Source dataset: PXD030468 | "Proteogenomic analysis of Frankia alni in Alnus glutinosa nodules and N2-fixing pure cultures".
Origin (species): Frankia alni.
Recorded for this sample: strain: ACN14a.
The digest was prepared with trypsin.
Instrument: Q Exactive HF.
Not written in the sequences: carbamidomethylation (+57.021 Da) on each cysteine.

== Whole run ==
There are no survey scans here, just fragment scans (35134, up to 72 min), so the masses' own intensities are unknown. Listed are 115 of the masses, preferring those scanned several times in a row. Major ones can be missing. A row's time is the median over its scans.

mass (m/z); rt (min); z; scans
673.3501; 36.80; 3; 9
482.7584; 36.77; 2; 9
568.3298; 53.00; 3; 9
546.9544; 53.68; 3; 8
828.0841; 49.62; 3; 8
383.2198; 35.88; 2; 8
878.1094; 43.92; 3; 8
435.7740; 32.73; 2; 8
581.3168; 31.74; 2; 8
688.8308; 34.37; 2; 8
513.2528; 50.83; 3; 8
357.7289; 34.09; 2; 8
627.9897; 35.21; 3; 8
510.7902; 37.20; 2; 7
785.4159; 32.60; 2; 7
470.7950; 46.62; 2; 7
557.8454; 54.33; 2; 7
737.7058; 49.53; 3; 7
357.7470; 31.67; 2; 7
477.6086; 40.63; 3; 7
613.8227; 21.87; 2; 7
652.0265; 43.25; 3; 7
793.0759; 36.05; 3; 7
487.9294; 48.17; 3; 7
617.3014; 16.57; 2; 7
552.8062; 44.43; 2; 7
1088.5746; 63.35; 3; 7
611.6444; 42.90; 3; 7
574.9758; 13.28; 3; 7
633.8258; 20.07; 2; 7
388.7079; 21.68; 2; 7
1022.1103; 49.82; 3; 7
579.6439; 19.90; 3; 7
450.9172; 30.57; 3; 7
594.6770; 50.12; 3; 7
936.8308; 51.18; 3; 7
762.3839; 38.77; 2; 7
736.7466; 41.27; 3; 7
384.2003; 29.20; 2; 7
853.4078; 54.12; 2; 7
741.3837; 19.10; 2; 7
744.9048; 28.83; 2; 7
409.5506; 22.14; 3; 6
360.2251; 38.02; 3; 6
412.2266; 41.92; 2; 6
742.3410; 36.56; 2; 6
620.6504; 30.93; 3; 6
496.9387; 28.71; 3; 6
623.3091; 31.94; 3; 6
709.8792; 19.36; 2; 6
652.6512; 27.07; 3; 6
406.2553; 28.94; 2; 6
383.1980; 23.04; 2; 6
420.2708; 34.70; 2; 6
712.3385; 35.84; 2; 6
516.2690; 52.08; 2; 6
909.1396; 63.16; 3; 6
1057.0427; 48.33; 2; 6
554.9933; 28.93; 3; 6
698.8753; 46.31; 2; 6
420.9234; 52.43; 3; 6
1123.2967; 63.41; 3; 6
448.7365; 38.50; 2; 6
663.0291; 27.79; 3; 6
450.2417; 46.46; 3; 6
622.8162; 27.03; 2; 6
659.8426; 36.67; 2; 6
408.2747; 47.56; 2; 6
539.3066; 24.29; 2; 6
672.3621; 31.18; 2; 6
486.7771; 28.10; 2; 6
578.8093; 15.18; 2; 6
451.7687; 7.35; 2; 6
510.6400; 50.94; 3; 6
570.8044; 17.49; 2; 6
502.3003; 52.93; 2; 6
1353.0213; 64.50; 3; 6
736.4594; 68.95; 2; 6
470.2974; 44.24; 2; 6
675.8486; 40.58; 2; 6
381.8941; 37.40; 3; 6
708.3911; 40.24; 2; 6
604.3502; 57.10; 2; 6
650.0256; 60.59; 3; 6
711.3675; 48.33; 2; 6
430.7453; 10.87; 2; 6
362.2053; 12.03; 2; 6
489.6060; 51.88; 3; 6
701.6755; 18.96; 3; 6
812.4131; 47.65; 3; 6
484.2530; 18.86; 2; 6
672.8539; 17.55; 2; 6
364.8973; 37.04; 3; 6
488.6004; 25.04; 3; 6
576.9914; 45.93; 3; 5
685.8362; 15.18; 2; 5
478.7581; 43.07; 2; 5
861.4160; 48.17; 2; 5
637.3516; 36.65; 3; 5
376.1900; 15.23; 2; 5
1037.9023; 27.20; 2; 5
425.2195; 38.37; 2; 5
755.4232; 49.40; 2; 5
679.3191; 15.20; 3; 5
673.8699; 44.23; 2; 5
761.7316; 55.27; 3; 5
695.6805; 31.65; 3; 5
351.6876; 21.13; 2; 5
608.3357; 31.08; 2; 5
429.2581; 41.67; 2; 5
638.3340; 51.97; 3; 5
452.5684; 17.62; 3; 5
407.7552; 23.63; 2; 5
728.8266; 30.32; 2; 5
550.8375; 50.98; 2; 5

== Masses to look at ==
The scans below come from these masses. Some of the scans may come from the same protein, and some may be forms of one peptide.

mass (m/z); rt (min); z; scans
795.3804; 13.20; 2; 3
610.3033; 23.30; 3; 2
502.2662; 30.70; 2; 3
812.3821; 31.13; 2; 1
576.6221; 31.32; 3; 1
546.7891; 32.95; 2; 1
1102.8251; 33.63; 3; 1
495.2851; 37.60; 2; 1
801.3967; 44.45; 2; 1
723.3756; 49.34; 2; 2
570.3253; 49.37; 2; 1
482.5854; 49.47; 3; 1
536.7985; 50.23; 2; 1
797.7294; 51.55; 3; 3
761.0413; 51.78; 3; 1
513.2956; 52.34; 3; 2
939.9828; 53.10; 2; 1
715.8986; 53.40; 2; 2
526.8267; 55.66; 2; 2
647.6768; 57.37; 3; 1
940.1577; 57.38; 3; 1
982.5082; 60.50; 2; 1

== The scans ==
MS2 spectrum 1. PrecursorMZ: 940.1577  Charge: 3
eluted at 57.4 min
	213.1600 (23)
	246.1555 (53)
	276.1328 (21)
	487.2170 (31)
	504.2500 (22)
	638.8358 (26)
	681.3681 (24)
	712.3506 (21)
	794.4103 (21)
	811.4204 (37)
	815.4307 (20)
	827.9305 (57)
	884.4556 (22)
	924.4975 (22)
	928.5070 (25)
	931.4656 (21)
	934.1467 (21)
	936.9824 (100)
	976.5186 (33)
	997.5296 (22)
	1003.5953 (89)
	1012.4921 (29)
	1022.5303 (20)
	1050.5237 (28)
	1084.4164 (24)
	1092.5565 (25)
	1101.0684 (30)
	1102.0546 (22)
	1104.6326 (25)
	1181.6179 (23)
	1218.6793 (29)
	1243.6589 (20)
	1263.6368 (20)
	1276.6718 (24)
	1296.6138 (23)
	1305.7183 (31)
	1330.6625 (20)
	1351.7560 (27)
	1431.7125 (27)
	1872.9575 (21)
Marked peaks:
mz,ion
246.1555,y2 +AR
884.4556,y9
997.5296,y10 +I
1263.6368,y12 +HE
794.4103,y15++ +PNL
1872.9575,y18 +PTS
936.9824,y18++
1101.0684,y22++
276.1328,b2 +QF
504.2500,b4 +LD
1092.5565,y22-NH3++
487.2170,b4-NH3
934.1467,p-NH3+++
Peptide candidates:
1) QFLDIGTGIPTSPNLHEIAQGVAPDAR selected as M+1 (confidence 90%)

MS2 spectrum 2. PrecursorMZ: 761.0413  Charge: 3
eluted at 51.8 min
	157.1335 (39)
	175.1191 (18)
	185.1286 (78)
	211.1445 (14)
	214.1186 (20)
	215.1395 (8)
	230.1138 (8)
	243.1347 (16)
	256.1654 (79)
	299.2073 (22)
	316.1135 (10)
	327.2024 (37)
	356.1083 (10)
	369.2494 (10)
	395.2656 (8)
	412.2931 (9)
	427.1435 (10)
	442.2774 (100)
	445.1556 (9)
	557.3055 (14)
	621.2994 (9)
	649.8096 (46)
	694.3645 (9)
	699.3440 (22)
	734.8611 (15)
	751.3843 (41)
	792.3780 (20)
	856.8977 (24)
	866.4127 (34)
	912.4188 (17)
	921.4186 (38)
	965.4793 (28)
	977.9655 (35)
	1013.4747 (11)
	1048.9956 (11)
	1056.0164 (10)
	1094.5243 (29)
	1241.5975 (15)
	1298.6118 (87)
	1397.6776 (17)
Marked peaks:
mz,ion
175.1191,y1 +R
442.2774,y4 +PVA
557.3055,y5 +D
694.3645,y6 +H
751.3843,y7 +G
866.4127,y8 +D
965.4793,y9 +V
1094.5243,y10 +E
1241.5975,y11 +F
621.2994,y11++
1298.6118,y12 +G
649.8096,y12++
1397.6776,y13 +V
699.3440,y13++
734.8611,y14++ +A
792.3780,y15++ +D
856.8977,y16++ +E
921.4186,y17++ +E
977.9655,y18++ +L
1013.4747,y19++ +A
1048.9956,y20++ +A
185.1286,b2 +LA
256.1654,b3 +A
327.2024,b4 +A
912.4188,y17-H2O++
157.1335,a2
299.2073,a4
214.1186,int. AAA
215.1395,int. LE-CO
243.1347,int. LE
316.1135,int. EDA
445.1556,int. EEDA
Peptide candidates:
1) LAAALEEDAVGFEVDGHDPVAR (confidence 99%)

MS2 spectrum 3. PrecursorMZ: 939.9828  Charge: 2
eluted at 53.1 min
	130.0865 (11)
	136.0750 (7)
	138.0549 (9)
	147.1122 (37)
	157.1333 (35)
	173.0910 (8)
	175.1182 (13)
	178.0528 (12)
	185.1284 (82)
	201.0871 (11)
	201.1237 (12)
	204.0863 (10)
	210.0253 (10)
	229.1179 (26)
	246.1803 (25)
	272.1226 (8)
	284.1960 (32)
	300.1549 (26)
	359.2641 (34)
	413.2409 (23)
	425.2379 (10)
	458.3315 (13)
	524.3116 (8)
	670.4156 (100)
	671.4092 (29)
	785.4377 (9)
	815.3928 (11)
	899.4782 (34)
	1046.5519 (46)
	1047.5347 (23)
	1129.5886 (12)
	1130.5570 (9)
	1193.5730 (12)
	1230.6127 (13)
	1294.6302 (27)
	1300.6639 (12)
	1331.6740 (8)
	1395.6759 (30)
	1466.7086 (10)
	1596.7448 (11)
Marked peaks:
mz,ion
147.1122,y1 +K
246.1803,y2 +V
359.2641,y3 +L
458.3315,y4 +V
670.4156,y6 +PD
785.4377,y7 +D
899.4782,y8 +N
1046.5519,y9 +F
1193.5730,y10 +M[+15.9949]
1294.6302,y11 +T
1395.6759,y12 +T
1466.7086,y13 +A
185.1284,b2 +AI
284.1960,b3 +V
413.2409,b4 +E
130.0865,y1-NH3
1129.5886,y10-CH4SO
1331.6740,y12-CH4SO
815.3928,b8-H2O
157.1333,a2
173.0910,int. AT
201.0871,int. EA
201.1237,int. VE-CO
229.1179,int. VE
300.1549,int. VEA
425.2379,int. PDVL
Peptide candidates:
1) AIVEATTM[+15.9949]FNDPDVLVK (confidence 99%)

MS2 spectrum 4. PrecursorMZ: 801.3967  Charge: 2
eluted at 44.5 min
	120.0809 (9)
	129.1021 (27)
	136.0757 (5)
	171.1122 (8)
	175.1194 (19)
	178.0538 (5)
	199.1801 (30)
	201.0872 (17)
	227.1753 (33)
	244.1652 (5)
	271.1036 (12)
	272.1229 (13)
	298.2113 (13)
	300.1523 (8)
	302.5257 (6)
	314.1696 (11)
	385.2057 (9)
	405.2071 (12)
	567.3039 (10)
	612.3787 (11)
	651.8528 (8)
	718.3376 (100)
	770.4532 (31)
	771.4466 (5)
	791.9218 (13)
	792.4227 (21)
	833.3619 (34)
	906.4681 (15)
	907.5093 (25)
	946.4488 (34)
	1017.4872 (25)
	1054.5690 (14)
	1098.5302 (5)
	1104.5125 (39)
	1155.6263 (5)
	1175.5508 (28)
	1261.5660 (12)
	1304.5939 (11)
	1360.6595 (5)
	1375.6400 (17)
Marked peaks:
mz,ion
175.1194,y1 +R
405.2071,y3 +TE
718.3376,y6 +PTD
833.3619,y7 +D
946.4488,y8 +L
1017.4872,y9 +A
1104.5125,y10 +S
1175.5508,y11 +A
1304.5939,y12 +E
1375.6400,y13 +A
227.1753,b2 +LL
298.2113,b3 +A
567.3039,b6-H2O
199.1801,a2
201.0872,int. AE
272.1229,int. AEA
300.1523,int. ALD
314.1696,int. LAE
385.2057,int. LAEA
Peptide candidates:
1) LLAEASALDPTDTER (confidence 90%)

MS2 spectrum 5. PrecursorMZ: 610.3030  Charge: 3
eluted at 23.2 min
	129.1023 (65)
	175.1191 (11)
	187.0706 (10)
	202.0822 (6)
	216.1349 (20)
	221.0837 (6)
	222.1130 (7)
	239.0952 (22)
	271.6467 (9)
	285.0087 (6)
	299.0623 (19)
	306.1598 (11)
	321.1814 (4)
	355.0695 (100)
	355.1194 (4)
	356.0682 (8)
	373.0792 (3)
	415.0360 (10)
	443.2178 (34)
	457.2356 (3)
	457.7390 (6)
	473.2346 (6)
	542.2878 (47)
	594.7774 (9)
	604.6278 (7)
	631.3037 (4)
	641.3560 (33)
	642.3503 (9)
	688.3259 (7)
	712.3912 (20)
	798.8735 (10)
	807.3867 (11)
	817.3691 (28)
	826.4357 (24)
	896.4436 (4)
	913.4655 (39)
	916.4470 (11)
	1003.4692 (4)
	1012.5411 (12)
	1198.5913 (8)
Marked peaks:
mz,ion
175.1191,y1 +R
306.1598,y2 +M
443.2178,y3 +H
222.1130,y3++
542.2878,y4 +V
271.6467,y4++
641.3560,y5 +V
321.1814,y5++
712.3912,y6 +A
826.4357,y7 +N
913.4655,y8 +S
457.2356,y8++
1012.5411,y9 +V
1198.5913,y11 +GE
807.3867,y16++
216.1349,b2 +SK
473.2346,b5 +GEA
631.3037,b7 +GT
688.3259,b8 +G
817.3691,b9 +E
1003.4692,b11 +VS
594.7774,b13++ +NA
896.4436,y8-NH3
798.8735,y16-NH3++
604.6278,p-NH3+++
187.0706,int. GE
202.0822,int. SN
Peptide candidates:
1) SKGEAGTGEVSNAVVHMR (confidence 98%)

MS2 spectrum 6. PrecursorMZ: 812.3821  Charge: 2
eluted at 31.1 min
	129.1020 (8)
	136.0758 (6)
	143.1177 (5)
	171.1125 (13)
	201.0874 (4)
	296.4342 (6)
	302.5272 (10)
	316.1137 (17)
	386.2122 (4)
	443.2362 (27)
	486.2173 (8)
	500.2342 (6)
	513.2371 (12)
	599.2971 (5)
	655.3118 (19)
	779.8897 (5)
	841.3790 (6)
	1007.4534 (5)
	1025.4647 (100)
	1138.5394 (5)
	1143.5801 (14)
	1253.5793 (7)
Marked peaks:
mz,ion
386.2122,y4
443.2362,y5 +G
655.3118,y7 +PD
841.3790,y9 +GE
1025.4647,y11 +PS
513.2371,y11++
1138.5394,y12 +L
1253.5793,y13 +D
171.1125,b2 +AV
486.2173,b5 +AED
599.2971,b6 +L
1007.4534,y11-H2O
143.1177,a2
201.0874,int. AE
316.1137,int. AED
Peptide candidates:
1) AVAEDLPSGEPDGPGGR (confidence 99%)

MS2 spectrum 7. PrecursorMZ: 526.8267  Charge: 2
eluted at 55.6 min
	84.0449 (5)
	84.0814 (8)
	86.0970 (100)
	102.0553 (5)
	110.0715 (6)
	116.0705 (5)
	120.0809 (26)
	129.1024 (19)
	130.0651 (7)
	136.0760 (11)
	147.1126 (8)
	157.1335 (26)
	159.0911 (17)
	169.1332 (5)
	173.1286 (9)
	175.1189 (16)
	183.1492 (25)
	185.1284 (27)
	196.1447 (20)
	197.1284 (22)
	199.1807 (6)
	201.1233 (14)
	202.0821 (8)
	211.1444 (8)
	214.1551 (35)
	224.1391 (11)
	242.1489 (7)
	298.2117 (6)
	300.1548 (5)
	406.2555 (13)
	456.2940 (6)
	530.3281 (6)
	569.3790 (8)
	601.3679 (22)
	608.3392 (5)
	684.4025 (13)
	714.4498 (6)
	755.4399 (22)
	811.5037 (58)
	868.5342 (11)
Marked peaks:
mz,ion
116.0705,y1 +P
456.2940,y4 +ALR
569.3790,y5 +L
684.4025,y6 +D
755.4399,y7 +A
868.5342,y8 +I
185.1284,b2 +AL
298.2117,b3 +I
157.1335,a2
300.1548,int. IAD
86.0970,imm. L/I
Peptide candidates:
1) ALIADLALRP (confidence 99%)

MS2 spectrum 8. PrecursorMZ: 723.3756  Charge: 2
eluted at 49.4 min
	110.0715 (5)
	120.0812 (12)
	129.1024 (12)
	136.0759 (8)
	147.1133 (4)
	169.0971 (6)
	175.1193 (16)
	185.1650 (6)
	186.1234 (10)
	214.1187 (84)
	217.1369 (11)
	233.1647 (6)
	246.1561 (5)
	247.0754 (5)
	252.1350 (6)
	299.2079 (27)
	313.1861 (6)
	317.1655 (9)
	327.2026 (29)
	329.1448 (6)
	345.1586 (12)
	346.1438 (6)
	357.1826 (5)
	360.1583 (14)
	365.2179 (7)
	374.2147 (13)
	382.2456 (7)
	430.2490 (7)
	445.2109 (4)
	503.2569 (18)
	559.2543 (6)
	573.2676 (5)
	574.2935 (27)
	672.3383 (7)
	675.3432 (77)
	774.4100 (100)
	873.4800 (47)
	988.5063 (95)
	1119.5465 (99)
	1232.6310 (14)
Marked peaks:
mz,ion
175.1193,y1 +R
246.1561,y2 +A
374.2147,y3 +Q
503.2569,y4 +E
574.2935,y5 +A
675.3432,y6 +T
774.4100,y7 +V
873.4800,y8 +V
988.5063,y9 +D
1119.5465,y10 +M
1232.6310,y11 +I
214.1187,b3 +GGV
327.2026,b4 +I
573.2676,b6 +MD
672.3383,b7 +V
186.1234,a3
299.2079,a4
247.0754,int. MD
329.1448,int. AEQ
346.1438,int. MDV
360.1583,int. IMD
445.2109,int. MDVV
Peptide candidates:
1) GGVIMDVVTAEQAR (confidence 99%)

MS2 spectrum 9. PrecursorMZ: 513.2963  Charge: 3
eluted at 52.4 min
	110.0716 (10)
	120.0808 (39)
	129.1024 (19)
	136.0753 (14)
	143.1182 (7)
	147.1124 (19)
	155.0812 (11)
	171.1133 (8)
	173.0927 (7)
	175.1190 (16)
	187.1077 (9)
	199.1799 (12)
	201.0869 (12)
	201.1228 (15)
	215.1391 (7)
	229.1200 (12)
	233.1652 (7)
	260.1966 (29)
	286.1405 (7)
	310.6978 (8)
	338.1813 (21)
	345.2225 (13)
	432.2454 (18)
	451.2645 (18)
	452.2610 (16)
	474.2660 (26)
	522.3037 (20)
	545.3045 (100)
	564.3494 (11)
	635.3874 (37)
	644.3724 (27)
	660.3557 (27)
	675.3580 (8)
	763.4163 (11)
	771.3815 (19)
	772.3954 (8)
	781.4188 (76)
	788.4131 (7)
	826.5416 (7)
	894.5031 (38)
Marked peaks:
mz,ion
175.1190,y1 +R
345.2225,y3 +VA
474.2660,y4 +E
545.3045,y5 +A
644.3724,y6 +V
781.4188,b7
894.5031,b8 +L
452.2610,b4-H2O
763.4163,b7-H2O
215.1391,a2
143.1182,int. VA-CO
171.1133,int. VA
173.0927,int. AE-CO
201.0869,int. AE
201.1228,int. DL-CO
229.1200,int. DL
Peptide candidates:
1) ELRAPVDLVAEVAR (confidence 90%)

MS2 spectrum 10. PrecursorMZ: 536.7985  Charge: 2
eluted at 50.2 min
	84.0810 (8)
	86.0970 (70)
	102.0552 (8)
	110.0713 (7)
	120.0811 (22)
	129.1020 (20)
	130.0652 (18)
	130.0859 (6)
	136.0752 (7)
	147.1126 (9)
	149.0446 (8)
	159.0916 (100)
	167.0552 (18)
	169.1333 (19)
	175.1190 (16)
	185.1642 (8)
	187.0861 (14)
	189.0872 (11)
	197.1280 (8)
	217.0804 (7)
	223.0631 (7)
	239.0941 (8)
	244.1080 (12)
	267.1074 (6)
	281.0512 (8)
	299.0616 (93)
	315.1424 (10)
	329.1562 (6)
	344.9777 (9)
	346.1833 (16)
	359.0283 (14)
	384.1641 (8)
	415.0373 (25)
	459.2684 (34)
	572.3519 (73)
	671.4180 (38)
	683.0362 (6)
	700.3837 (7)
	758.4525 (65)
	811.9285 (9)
Marked peaks:
mz,ion
175.1190,y1 +R
346.1833,y3 +NG
459.2684,y4 +I
572.3519,y5 +L
671.4180,y6 +V
758.4525,y7 +S
315.1424,b3 +AGW
329.1562,y3-NH3
384.1641,b4-H2O
244.1080,int. GW
86.0970,imm. L/I
159.0916,imm. W
Peptide candidates:
1) AGWSVLINGR (confidence 99%)

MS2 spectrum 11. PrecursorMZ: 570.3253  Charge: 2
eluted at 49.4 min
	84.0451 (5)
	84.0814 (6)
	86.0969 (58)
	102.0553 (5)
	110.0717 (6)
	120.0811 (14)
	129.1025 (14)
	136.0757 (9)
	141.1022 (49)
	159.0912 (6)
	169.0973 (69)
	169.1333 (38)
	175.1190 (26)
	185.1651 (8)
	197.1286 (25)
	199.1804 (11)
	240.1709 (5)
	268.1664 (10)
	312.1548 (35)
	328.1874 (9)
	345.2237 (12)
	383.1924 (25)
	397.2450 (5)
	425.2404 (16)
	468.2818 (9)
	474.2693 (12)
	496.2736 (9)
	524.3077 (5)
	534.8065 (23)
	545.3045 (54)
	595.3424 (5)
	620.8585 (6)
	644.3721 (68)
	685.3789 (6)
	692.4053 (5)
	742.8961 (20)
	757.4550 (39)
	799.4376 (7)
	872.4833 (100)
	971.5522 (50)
Against scan 9, this peptide measures about 398.23 Da lighter. Recurring here: scan 9's y1, y3, y4, y5 and y6. Shifted by that mass: that scan's b7 to 383.1924 (b4 here), b8 to 496.2736 (b5 here).
Marked peaks:
mz,ion
175.1190,y1 +R
345.2237,y3 +VA
474.2693,y4 +E
545.3045,y5 +A
644.3721,y6 +V
757.4550,y7 +L
872.4833,y8 +D
971.5522,y9 +V
534.8065,y10++ +P
169.0973,b2 +AP
268.1664,b3 +V
383.1924,b4 +D
496.2736,b5 +L
595.3424,b6 +V
141.1022,a2
240.1709,a3
468.2818,a5
169.1333,int. PV-CO
197.1286,int. PV
312.1548,int. PVD
328.1874,int. VDL
425.2404,int. PVDL
524.3077,int. PVDLV
84.0451,imm. E-H2O
86.0969,imm. L/I
102.0553,imm. E
Peptide candidates:
1) APVDLVAEVAR (confidence 99%)

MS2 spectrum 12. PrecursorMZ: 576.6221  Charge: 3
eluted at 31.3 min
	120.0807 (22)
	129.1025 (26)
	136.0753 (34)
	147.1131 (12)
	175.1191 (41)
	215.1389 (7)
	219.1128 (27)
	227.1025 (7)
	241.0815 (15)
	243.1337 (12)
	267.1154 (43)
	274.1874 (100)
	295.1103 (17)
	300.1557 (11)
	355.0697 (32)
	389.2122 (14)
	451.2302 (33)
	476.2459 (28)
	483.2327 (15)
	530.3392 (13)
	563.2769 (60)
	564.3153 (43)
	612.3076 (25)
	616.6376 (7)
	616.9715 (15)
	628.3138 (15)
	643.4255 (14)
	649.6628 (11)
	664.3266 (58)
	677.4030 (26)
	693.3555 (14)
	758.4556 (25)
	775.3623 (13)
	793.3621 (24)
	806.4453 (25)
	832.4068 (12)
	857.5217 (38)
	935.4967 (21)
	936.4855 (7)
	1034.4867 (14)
Marked peaks: none made
Peptide candidates: unidentified

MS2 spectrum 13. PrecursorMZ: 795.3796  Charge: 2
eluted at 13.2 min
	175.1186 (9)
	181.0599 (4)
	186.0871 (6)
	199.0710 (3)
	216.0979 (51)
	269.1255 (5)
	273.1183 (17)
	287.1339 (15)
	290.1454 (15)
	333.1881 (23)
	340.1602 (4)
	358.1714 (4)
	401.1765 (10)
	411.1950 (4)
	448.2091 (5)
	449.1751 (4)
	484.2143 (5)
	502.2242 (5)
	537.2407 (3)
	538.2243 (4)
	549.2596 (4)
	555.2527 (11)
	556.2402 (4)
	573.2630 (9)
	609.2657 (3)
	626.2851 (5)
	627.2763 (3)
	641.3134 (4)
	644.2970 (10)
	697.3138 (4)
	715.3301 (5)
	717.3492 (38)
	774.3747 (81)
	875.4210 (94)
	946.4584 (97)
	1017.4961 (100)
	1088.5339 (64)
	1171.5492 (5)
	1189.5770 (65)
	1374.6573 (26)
Marked peaks:
mz,ion
175.1186,y1 +R
333.1881,y3 +SA
448.2091,y4 +D
549.2596,y5 +T
717.3492,y7 +PA
774.3747,y8 +G
875.4210,y9 +T
946.4584,y10 +A
1017.4961,y11 +A
1088.5339,y12 +A
1189.5770,y13 +T
1374.6573,y15 +GQ
216.0979,b2 +SQ
273.1183,b3 +G
401.1765,b4 +Q
502.2242,b5 +T
573.2630,b6 +A
644.2970,b7 +A
715.3301,b8 +A
199.0710,b2-NH3
484.2143,b5-H2O
555.2527,b6-H2O
556.2402,b6-NH3
626.2851,b7-H2O
627.2763,b7-NH3
697.3138,b8-H2O
186.0871,int. QG
269.1255,int. GQT-H2O
287.1339,int. GQT
358.1714,int. GQTA
Peptide candidates:
1) SQGQTAAATGPATDSAR (confidence 99%)

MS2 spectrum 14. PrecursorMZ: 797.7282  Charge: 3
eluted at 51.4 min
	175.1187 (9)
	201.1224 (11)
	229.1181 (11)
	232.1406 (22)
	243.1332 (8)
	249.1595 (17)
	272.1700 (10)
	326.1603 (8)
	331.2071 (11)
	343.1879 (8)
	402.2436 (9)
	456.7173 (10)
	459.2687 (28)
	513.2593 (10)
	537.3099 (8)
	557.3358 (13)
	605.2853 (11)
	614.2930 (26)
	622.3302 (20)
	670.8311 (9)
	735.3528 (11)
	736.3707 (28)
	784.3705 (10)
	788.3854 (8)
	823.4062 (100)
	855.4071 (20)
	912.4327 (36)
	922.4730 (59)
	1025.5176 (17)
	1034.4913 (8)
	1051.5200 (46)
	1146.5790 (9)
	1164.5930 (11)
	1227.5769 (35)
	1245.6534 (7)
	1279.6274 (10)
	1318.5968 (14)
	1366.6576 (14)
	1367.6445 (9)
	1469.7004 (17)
Marked peaks:
mz,ion
175.1187,y1 +R
232.1406,y2 +G
331.2071,y3 +V
402.2436,y4 +A
459.2687,y5 +G
622.3302,y6 +Y
736.3707,y7 +N
823.4062,y8 +S
922.4730,y9 +V
1051.5200,y10 +E
1164.5930,y11 +L
1279.6274,y12 +D
1366.6576,y13 +S
343.1879,b2 +WR
784.3705,b7
855.4071,b8 +A
912.4327,b9 +G
456.7173,b9++
1025.5176,b10 +L
513.2593,b10++
1227.5769,b12 +SD
614.2930,b12++
670.8311,b13++ +L
1469.7004,b14 +E
735.3528,b14++
1034.4913,y10-NH3
1146.5790,y11-H2O
326.1603,b2-NH3
605.2853,b12-H2O++
201.1224,int. LS
229.1181,int. DL
243.1332,int. LE
Peptide candidates:
1) WRPDGTAAGLSDLEVSNYGAVGR (confidence 99%)

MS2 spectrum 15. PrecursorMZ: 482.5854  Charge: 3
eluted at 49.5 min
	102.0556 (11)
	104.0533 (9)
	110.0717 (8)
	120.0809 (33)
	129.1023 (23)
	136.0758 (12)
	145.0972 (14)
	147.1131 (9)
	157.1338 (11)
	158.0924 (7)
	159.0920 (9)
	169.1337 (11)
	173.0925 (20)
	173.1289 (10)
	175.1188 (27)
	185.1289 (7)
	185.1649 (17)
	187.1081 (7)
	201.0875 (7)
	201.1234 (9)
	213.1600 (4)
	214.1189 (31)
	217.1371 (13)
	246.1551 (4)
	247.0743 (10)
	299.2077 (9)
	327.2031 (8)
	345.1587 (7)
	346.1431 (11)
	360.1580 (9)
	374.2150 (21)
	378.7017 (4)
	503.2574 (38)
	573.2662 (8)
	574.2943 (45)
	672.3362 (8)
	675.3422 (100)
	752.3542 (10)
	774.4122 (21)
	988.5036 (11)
Same neutral mass as scan 8, at another charge and at about the same time. The peaks in common include scan 8's y1, y2, y3, y4, y5, y6, y7 and y9.
Marked peaks:
mz,ion
175.1188,y1 +R
246.1551,y2 +A
374.2150,y3 +Q
503.2574,y4 +E
574.2943,y5 +A
675.3422,y6 +T
774.4122,y7 +V
988.5036,y9 +DV
214.1189,b3 +GGV
327.2031,b4 +I
573.2662,b6 +MD
672.3362,b7 +V
158.0924,y1-NH3
378.7017,y7-H2O++
299.2077,a4
145.0972,int. TA-CO
173.0925,int. TA
173.1289,int. VT-CO
185.1649,int. VI-CO
201.0875,int. AE
201.1234,int. VT
213.1600,int. VI
247.0743,int. MD
346.1431,int. MDV
360.1580,int. IMD
102.0556,imm. E
104.0533,imm. M
Peptide candidates:
1) GGVIMDVVTAEQAR (confidence 99%)

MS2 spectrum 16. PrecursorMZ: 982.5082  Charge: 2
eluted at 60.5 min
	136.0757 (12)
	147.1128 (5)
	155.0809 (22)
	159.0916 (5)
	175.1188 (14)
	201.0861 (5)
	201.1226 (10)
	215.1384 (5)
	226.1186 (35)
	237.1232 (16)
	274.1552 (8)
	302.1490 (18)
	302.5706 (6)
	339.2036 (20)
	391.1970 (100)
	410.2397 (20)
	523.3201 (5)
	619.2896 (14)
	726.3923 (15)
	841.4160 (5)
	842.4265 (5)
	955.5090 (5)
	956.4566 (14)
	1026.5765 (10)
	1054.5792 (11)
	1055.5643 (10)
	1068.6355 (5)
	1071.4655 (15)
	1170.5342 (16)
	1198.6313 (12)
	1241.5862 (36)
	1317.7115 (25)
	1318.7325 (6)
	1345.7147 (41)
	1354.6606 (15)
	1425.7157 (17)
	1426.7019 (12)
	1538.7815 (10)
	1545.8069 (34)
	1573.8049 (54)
Marked peaks:
mz,ion
175.1188,y1 +R
726.3923,y6
841.4160,y7 +D
956.4566,y8 +D
1071.4655,y9 +D
1170.5342,y10 +V
1241.5862,y11 +A
1354.6606,y12 +I
1425.7157,y13 +A
1538.7815,y14 +L
201.1226,b2 +SL
339.2036,int. LPQ
410.2397,int. PQLA
523.3201,int. PQLAI
136.0757,imm. Y
842.4265,y7 iso1
Peptide candidates:
1) SLPQLAIAVDDDGFLYAR (confidence 99%)

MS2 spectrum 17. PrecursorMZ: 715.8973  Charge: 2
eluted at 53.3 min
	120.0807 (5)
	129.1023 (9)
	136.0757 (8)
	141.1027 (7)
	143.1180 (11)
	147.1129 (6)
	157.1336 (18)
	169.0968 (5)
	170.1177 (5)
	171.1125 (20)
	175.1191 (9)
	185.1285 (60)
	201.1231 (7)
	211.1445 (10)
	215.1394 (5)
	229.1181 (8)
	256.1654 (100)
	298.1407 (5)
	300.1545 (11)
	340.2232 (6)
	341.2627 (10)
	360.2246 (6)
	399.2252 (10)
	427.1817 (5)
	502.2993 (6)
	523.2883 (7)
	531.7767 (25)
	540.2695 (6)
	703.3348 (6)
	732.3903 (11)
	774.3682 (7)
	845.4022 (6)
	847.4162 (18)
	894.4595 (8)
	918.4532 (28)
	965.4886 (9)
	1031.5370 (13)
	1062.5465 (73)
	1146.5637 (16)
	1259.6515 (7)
Marked peaks:
mz,ion
147.1129,y1 +K
360.2246,y4 +AAA
523.2883,y5 +Y
894.4595,y8 +EEL
965.4886,y9 +A
1062.5465,y10 +P
531.7767,y10++
185.1285,b2 +LA
256.1654,b3 +A
129.1023,y1-H2O
201.1231,y2-NH3
157.1336,a2
141.1027,int. PA-CO
169.0968,int. PA
211.1445,int. LP
298.1407,int. PAE
427.1817,int. PAEE
540.2695,int. PAEEL
703.3348,int. PAEELY
136.0757,imm. Y
Peptide candidates:
1) LAALPAEELYAAAK (confidence 99%)

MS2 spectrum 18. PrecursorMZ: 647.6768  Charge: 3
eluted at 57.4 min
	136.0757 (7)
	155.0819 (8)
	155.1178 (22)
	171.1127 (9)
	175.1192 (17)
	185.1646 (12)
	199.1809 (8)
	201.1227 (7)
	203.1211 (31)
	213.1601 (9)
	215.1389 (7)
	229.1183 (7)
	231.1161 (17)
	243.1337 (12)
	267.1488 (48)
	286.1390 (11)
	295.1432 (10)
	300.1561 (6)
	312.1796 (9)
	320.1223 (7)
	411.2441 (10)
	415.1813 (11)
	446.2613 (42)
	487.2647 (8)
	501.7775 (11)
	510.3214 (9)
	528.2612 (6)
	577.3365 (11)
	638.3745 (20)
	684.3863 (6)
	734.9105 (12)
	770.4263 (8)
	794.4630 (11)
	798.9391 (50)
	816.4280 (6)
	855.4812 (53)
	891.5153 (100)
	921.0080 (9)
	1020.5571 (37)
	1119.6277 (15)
Marked peaks:
mz,ion
175.1192,y1 +R
312.1796,y2 +H
411.2441,y3 +V
638.3745,y5 +QV
794.4630,y7 +GV
891.5153,y8 +P
446.2613,y8++
1020.5571,y9 +E
1119.6277,y10 +V
295.1432,b2 +FF
501.7775,y9-H2O++
267.1488,a2
155.0819,int. PG
171.1127,int. GL
185.1646,int. LV-CO
201.1227,int. VE-CO
213.1601,int. LV
215.1389,int. LE-CO
229.1183,int. VE
243.1337,int. LE
286.1390,int. DGL
300.1561,int. GLE
320.1223,int. FDG
415.1813,int. DGLE
Peptide candidates:
1) FFDGLELVEPGVQVVHR (confidence 99%)

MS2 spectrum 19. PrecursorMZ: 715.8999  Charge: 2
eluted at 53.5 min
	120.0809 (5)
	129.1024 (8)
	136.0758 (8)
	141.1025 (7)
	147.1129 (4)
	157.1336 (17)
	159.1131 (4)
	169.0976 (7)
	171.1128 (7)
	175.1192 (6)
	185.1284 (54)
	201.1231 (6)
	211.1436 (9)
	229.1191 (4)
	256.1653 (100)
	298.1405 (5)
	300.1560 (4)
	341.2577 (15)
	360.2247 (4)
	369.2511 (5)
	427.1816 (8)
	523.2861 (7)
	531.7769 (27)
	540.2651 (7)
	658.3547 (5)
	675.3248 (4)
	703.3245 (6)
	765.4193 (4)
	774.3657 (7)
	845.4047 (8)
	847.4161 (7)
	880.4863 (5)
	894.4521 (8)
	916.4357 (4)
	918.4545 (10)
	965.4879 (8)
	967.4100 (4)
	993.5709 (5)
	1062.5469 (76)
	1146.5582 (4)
The same precursor as scan 17 and at about the same time. Recurring here: scan 17's b3, y1, y4, y5, y8, y9, y10 and y10++.
Marked peaks:
mz,ion
147.1129,y1 +K
360.2247,y4 +AAA
523.2861,y5 +Y
765.4193,y7 +EL
894.4521,y8 +E
965.4879,y9 +A
1062.5469,y10 +P
531.7769,y10++
185.1284,b2 +LA
256.1653,b3 +A
369.2511,b4 +L
129.1024,y1-H2O
201.1231,y2-NH3
157.1336,a2
141.1025,int. PA-CO
169.0976,int. PA
211.1436,int. LP
298.1405,int. PAE
427.1816,int. PAEE
540.2651,int. PAEEL
703.3245,int. PAEELY
136.0758,imm. Y
Peptide candidates:
1) LAALPAEELYAAAK (confidence 99%)

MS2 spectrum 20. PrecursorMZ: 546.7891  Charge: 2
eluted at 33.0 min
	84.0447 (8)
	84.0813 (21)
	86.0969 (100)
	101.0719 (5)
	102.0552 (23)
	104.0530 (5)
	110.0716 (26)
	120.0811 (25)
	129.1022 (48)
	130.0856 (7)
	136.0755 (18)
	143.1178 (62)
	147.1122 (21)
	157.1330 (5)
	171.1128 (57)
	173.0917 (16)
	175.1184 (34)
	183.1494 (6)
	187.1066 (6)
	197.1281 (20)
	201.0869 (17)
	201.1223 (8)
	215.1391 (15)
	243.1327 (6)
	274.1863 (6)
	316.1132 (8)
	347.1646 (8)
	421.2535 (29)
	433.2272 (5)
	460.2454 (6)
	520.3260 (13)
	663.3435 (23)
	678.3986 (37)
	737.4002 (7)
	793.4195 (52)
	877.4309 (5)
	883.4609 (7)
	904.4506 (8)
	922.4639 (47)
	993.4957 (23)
Marked peaks:
mz,ion
175.1184,y1 +R
274.1863,y2 +V
421.2535,y3 +F
520.3260,y4 +V
678.3986,y6 +GT
793.4195,y7 +D
922.4639,y8 +E
993.4957,y9 +A
171.1128,b2 +VA
904.4506,y8-H2O
143.1178,a2
173.0917,int. AE-CO
201.0869,int. AE
201.1223,int. TV
316.1132,int. AED
84.0447,imm. E-H2O
102.0552,imm. E
120.0811,imm. F
Peptide candidates:
1) VAEDGTVFVR (confidence 99%)

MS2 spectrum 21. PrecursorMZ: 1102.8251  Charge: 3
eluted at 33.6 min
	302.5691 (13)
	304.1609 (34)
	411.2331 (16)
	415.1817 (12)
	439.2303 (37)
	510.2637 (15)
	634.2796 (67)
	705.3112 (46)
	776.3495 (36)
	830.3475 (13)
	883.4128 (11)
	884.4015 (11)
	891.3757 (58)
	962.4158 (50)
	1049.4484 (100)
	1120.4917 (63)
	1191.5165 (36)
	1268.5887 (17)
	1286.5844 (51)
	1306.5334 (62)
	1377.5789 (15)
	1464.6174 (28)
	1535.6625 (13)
Marked peaks:
mz,ion
304.1609,y2 +ER
634.2796,y5 +SQD
705.3112,y6 +A
776.3495,y7 +A
891.3757,y8 +D
962.4158,y9 +A
1049.4484,y10 +S
1120.4917,y11 +A
1191.5165,y12 +A
1306.5334,y13 +D
1377.5789,y14 +A
1464.6174,y15 +S
1535.6625,y16 +A
439.2303,b6
510.2637,b7 +A
883.4128,b12
1286.5844,b17
1268.5887,b17-H2O
411.2331,a6
415.1817,int. PSTE
Peptide candidates:
1) GGAPGVAGSTGASSTGAPSTEAASADAASADAASQDER (confidence 90%)

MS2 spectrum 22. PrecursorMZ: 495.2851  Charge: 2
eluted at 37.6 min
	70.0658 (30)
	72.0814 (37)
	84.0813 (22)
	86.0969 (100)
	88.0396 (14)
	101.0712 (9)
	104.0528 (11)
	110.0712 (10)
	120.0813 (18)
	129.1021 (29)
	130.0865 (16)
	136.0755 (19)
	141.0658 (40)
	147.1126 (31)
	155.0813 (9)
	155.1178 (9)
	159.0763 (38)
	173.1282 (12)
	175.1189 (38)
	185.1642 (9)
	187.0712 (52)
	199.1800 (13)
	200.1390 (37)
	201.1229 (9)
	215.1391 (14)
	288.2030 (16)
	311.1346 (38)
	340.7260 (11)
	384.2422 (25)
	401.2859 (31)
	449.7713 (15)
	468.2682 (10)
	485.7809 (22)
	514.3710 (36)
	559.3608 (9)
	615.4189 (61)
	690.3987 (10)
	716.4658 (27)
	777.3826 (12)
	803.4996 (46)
Marked peaks:
mz,ion
175.1189,y1 +R
288.2030,y2 +I
401.2859,y3 +L
514.3710,y4 +L
615.4189,y5 +T
716.4658,y6 +T
803.4996,y7 +S
187.0712,b2 +AD
159.0763,a2
215.1391,int. TL
86.0969,imm. L/I
88.0396,imm. D
Peptide candidates:
1) ADSTTLLIR (confidence 99%)

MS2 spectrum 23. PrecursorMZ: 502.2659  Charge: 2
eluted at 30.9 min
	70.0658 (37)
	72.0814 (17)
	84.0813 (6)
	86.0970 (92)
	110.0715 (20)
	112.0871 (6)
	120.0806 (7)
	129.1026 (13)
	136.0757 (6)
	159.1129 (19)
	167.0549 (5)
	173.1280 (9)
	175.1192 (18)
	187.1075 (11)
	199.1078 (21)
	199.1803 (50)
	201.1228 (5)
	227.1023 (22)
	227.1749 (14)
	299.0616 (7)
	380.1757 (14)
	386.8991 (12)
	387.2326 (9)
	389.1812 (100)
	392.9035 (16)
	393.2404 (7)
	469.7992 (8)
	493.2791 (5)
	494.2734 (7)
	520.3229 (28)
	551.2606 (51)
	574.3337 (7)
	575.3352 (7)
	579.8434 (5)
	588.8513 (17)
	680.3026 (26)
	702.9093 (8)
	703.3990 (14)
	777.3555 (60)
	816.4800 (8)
Marked peaks:
mz,ion
175.1192,y1 +R
551.2606,y5
680.3026,y6 +E
777.3555,y7 +P
389.1812,y7++
227.1749,b2 +IL
380.1757,y7-H2O++
199.1803,a2
199.1078,int. PE-CO
227.1023,int. PE
70.0658,imm. P
86.0970,imm. L/I
112.0871,imm. R-NH3
Peptide candidates:
1) ILPESMTGR (confidence 99%)

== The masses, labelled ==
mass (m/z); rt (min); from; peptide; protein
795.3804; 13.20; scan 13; SQGQTAAATGPATDSAR; pdx1
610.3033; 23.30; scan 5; SKGEAGTGEVSNAVVHMR; pdx1
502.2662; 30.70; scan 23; ILPESMTGR; DNA-binding protein (Q0RG98)
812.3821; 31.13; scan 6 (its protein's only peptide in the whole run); AVAEDLPSGEPDGPGGR; nadC (rests on one peptide)
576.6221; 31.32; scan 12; not assigned; -
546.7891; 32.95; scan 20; VAEDGTVFVR; ATPase involved in DNA repair (Q0RS42)
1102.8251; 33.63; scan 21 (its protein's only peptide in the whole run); GGAPGVAGSTGASSTGAPSTEAASADAASADAASQDER; Putative pre-16S rRNA nuclease (Q0RF66) (rests on one peptide)
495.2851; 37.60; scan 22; ADSTTLLIR; qcrA
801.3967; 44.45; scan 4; LLAEASALDPTDTER; ATPase involved in DNA repair (Q0RS42)
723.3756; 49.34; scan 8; GGVIMDVVTAEQAR; pdx1
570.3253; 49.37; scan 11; APVDLVAEVAR; pdx1
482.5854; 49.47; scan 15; GGVIMDVVTAEQAR; pdx1
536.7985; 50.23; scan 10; AGWSVLINGR; DNA-binding protein (Q0RG98)
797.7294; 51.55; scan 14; WRPDGTAAGLSDLEVSNYGAVGR; Methyltransferase (Q0RLK3)
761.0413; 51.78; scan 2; LAAALEEDAVGFEVDGHDPVAR; DNA-binding protein (Q0RG98)
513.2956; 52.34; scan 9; ELRAPVDLVAEVAR; pdx1
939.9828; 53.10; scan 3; AIVEATTM[+15.9949]FNDPDVLVK; pdx1
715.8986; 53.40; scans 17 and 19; LAALPAEELYAAAK; pdx1
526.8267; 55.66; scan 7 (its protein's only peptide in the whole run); ALIADLALRP; DUF3501 domain-containing protein (Q0RFI8) (rests on one peptide)
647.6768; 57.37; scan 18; FFDGLELVEPGVQVVHR; Methyltransferase (Q0RLK3)
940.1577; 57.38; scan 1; QFLDIGTGIPTSPNLHEIAQGVAPDAR selected as M+1; Methyltransferase (Q0RLK3)
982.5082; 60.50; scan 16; SLPQLAIAVDDDGFLYAR; qcrA

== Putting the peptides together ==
- Scans 1, 14 and 18: 3 peptides of Methyltransferase (FRAAL2957, Q0RLK3). These scans cover residues 91-117 and 244-283 of its 285 residues.
- Scans 2, 10 and 23: 3 peptides of DNA-binding protein (FRAAL4850, Q0RG98). These scans cover residues 75-106 and 139-147 of its 152 residues.
- Scans 3, 5, 8, 9, 11, 13, 15, 17 and 19: 7 peptides of Pyridoxal 5'-phosphate synthase subunit PdxS (pdx1, Q0RNV1). These scans cover residues 2-18, 35-48, 164-181, 190-217 and 266-282 of its 310 residues.
- Scans 4 and 20: 2 peptides of ATPase involved in DNA repair (FRAAL0957, Q0RS42). These scans cover residues 44-53 and 317-331 of its 432 residues.
- Scans 16 and 22: 2 peptides of Cytochrome bc1 complex Rieske iron-sulfur subunit (qcrA, Q0RFJ3). These scans cover residues 306-314 and 383-400 of its 416 residues.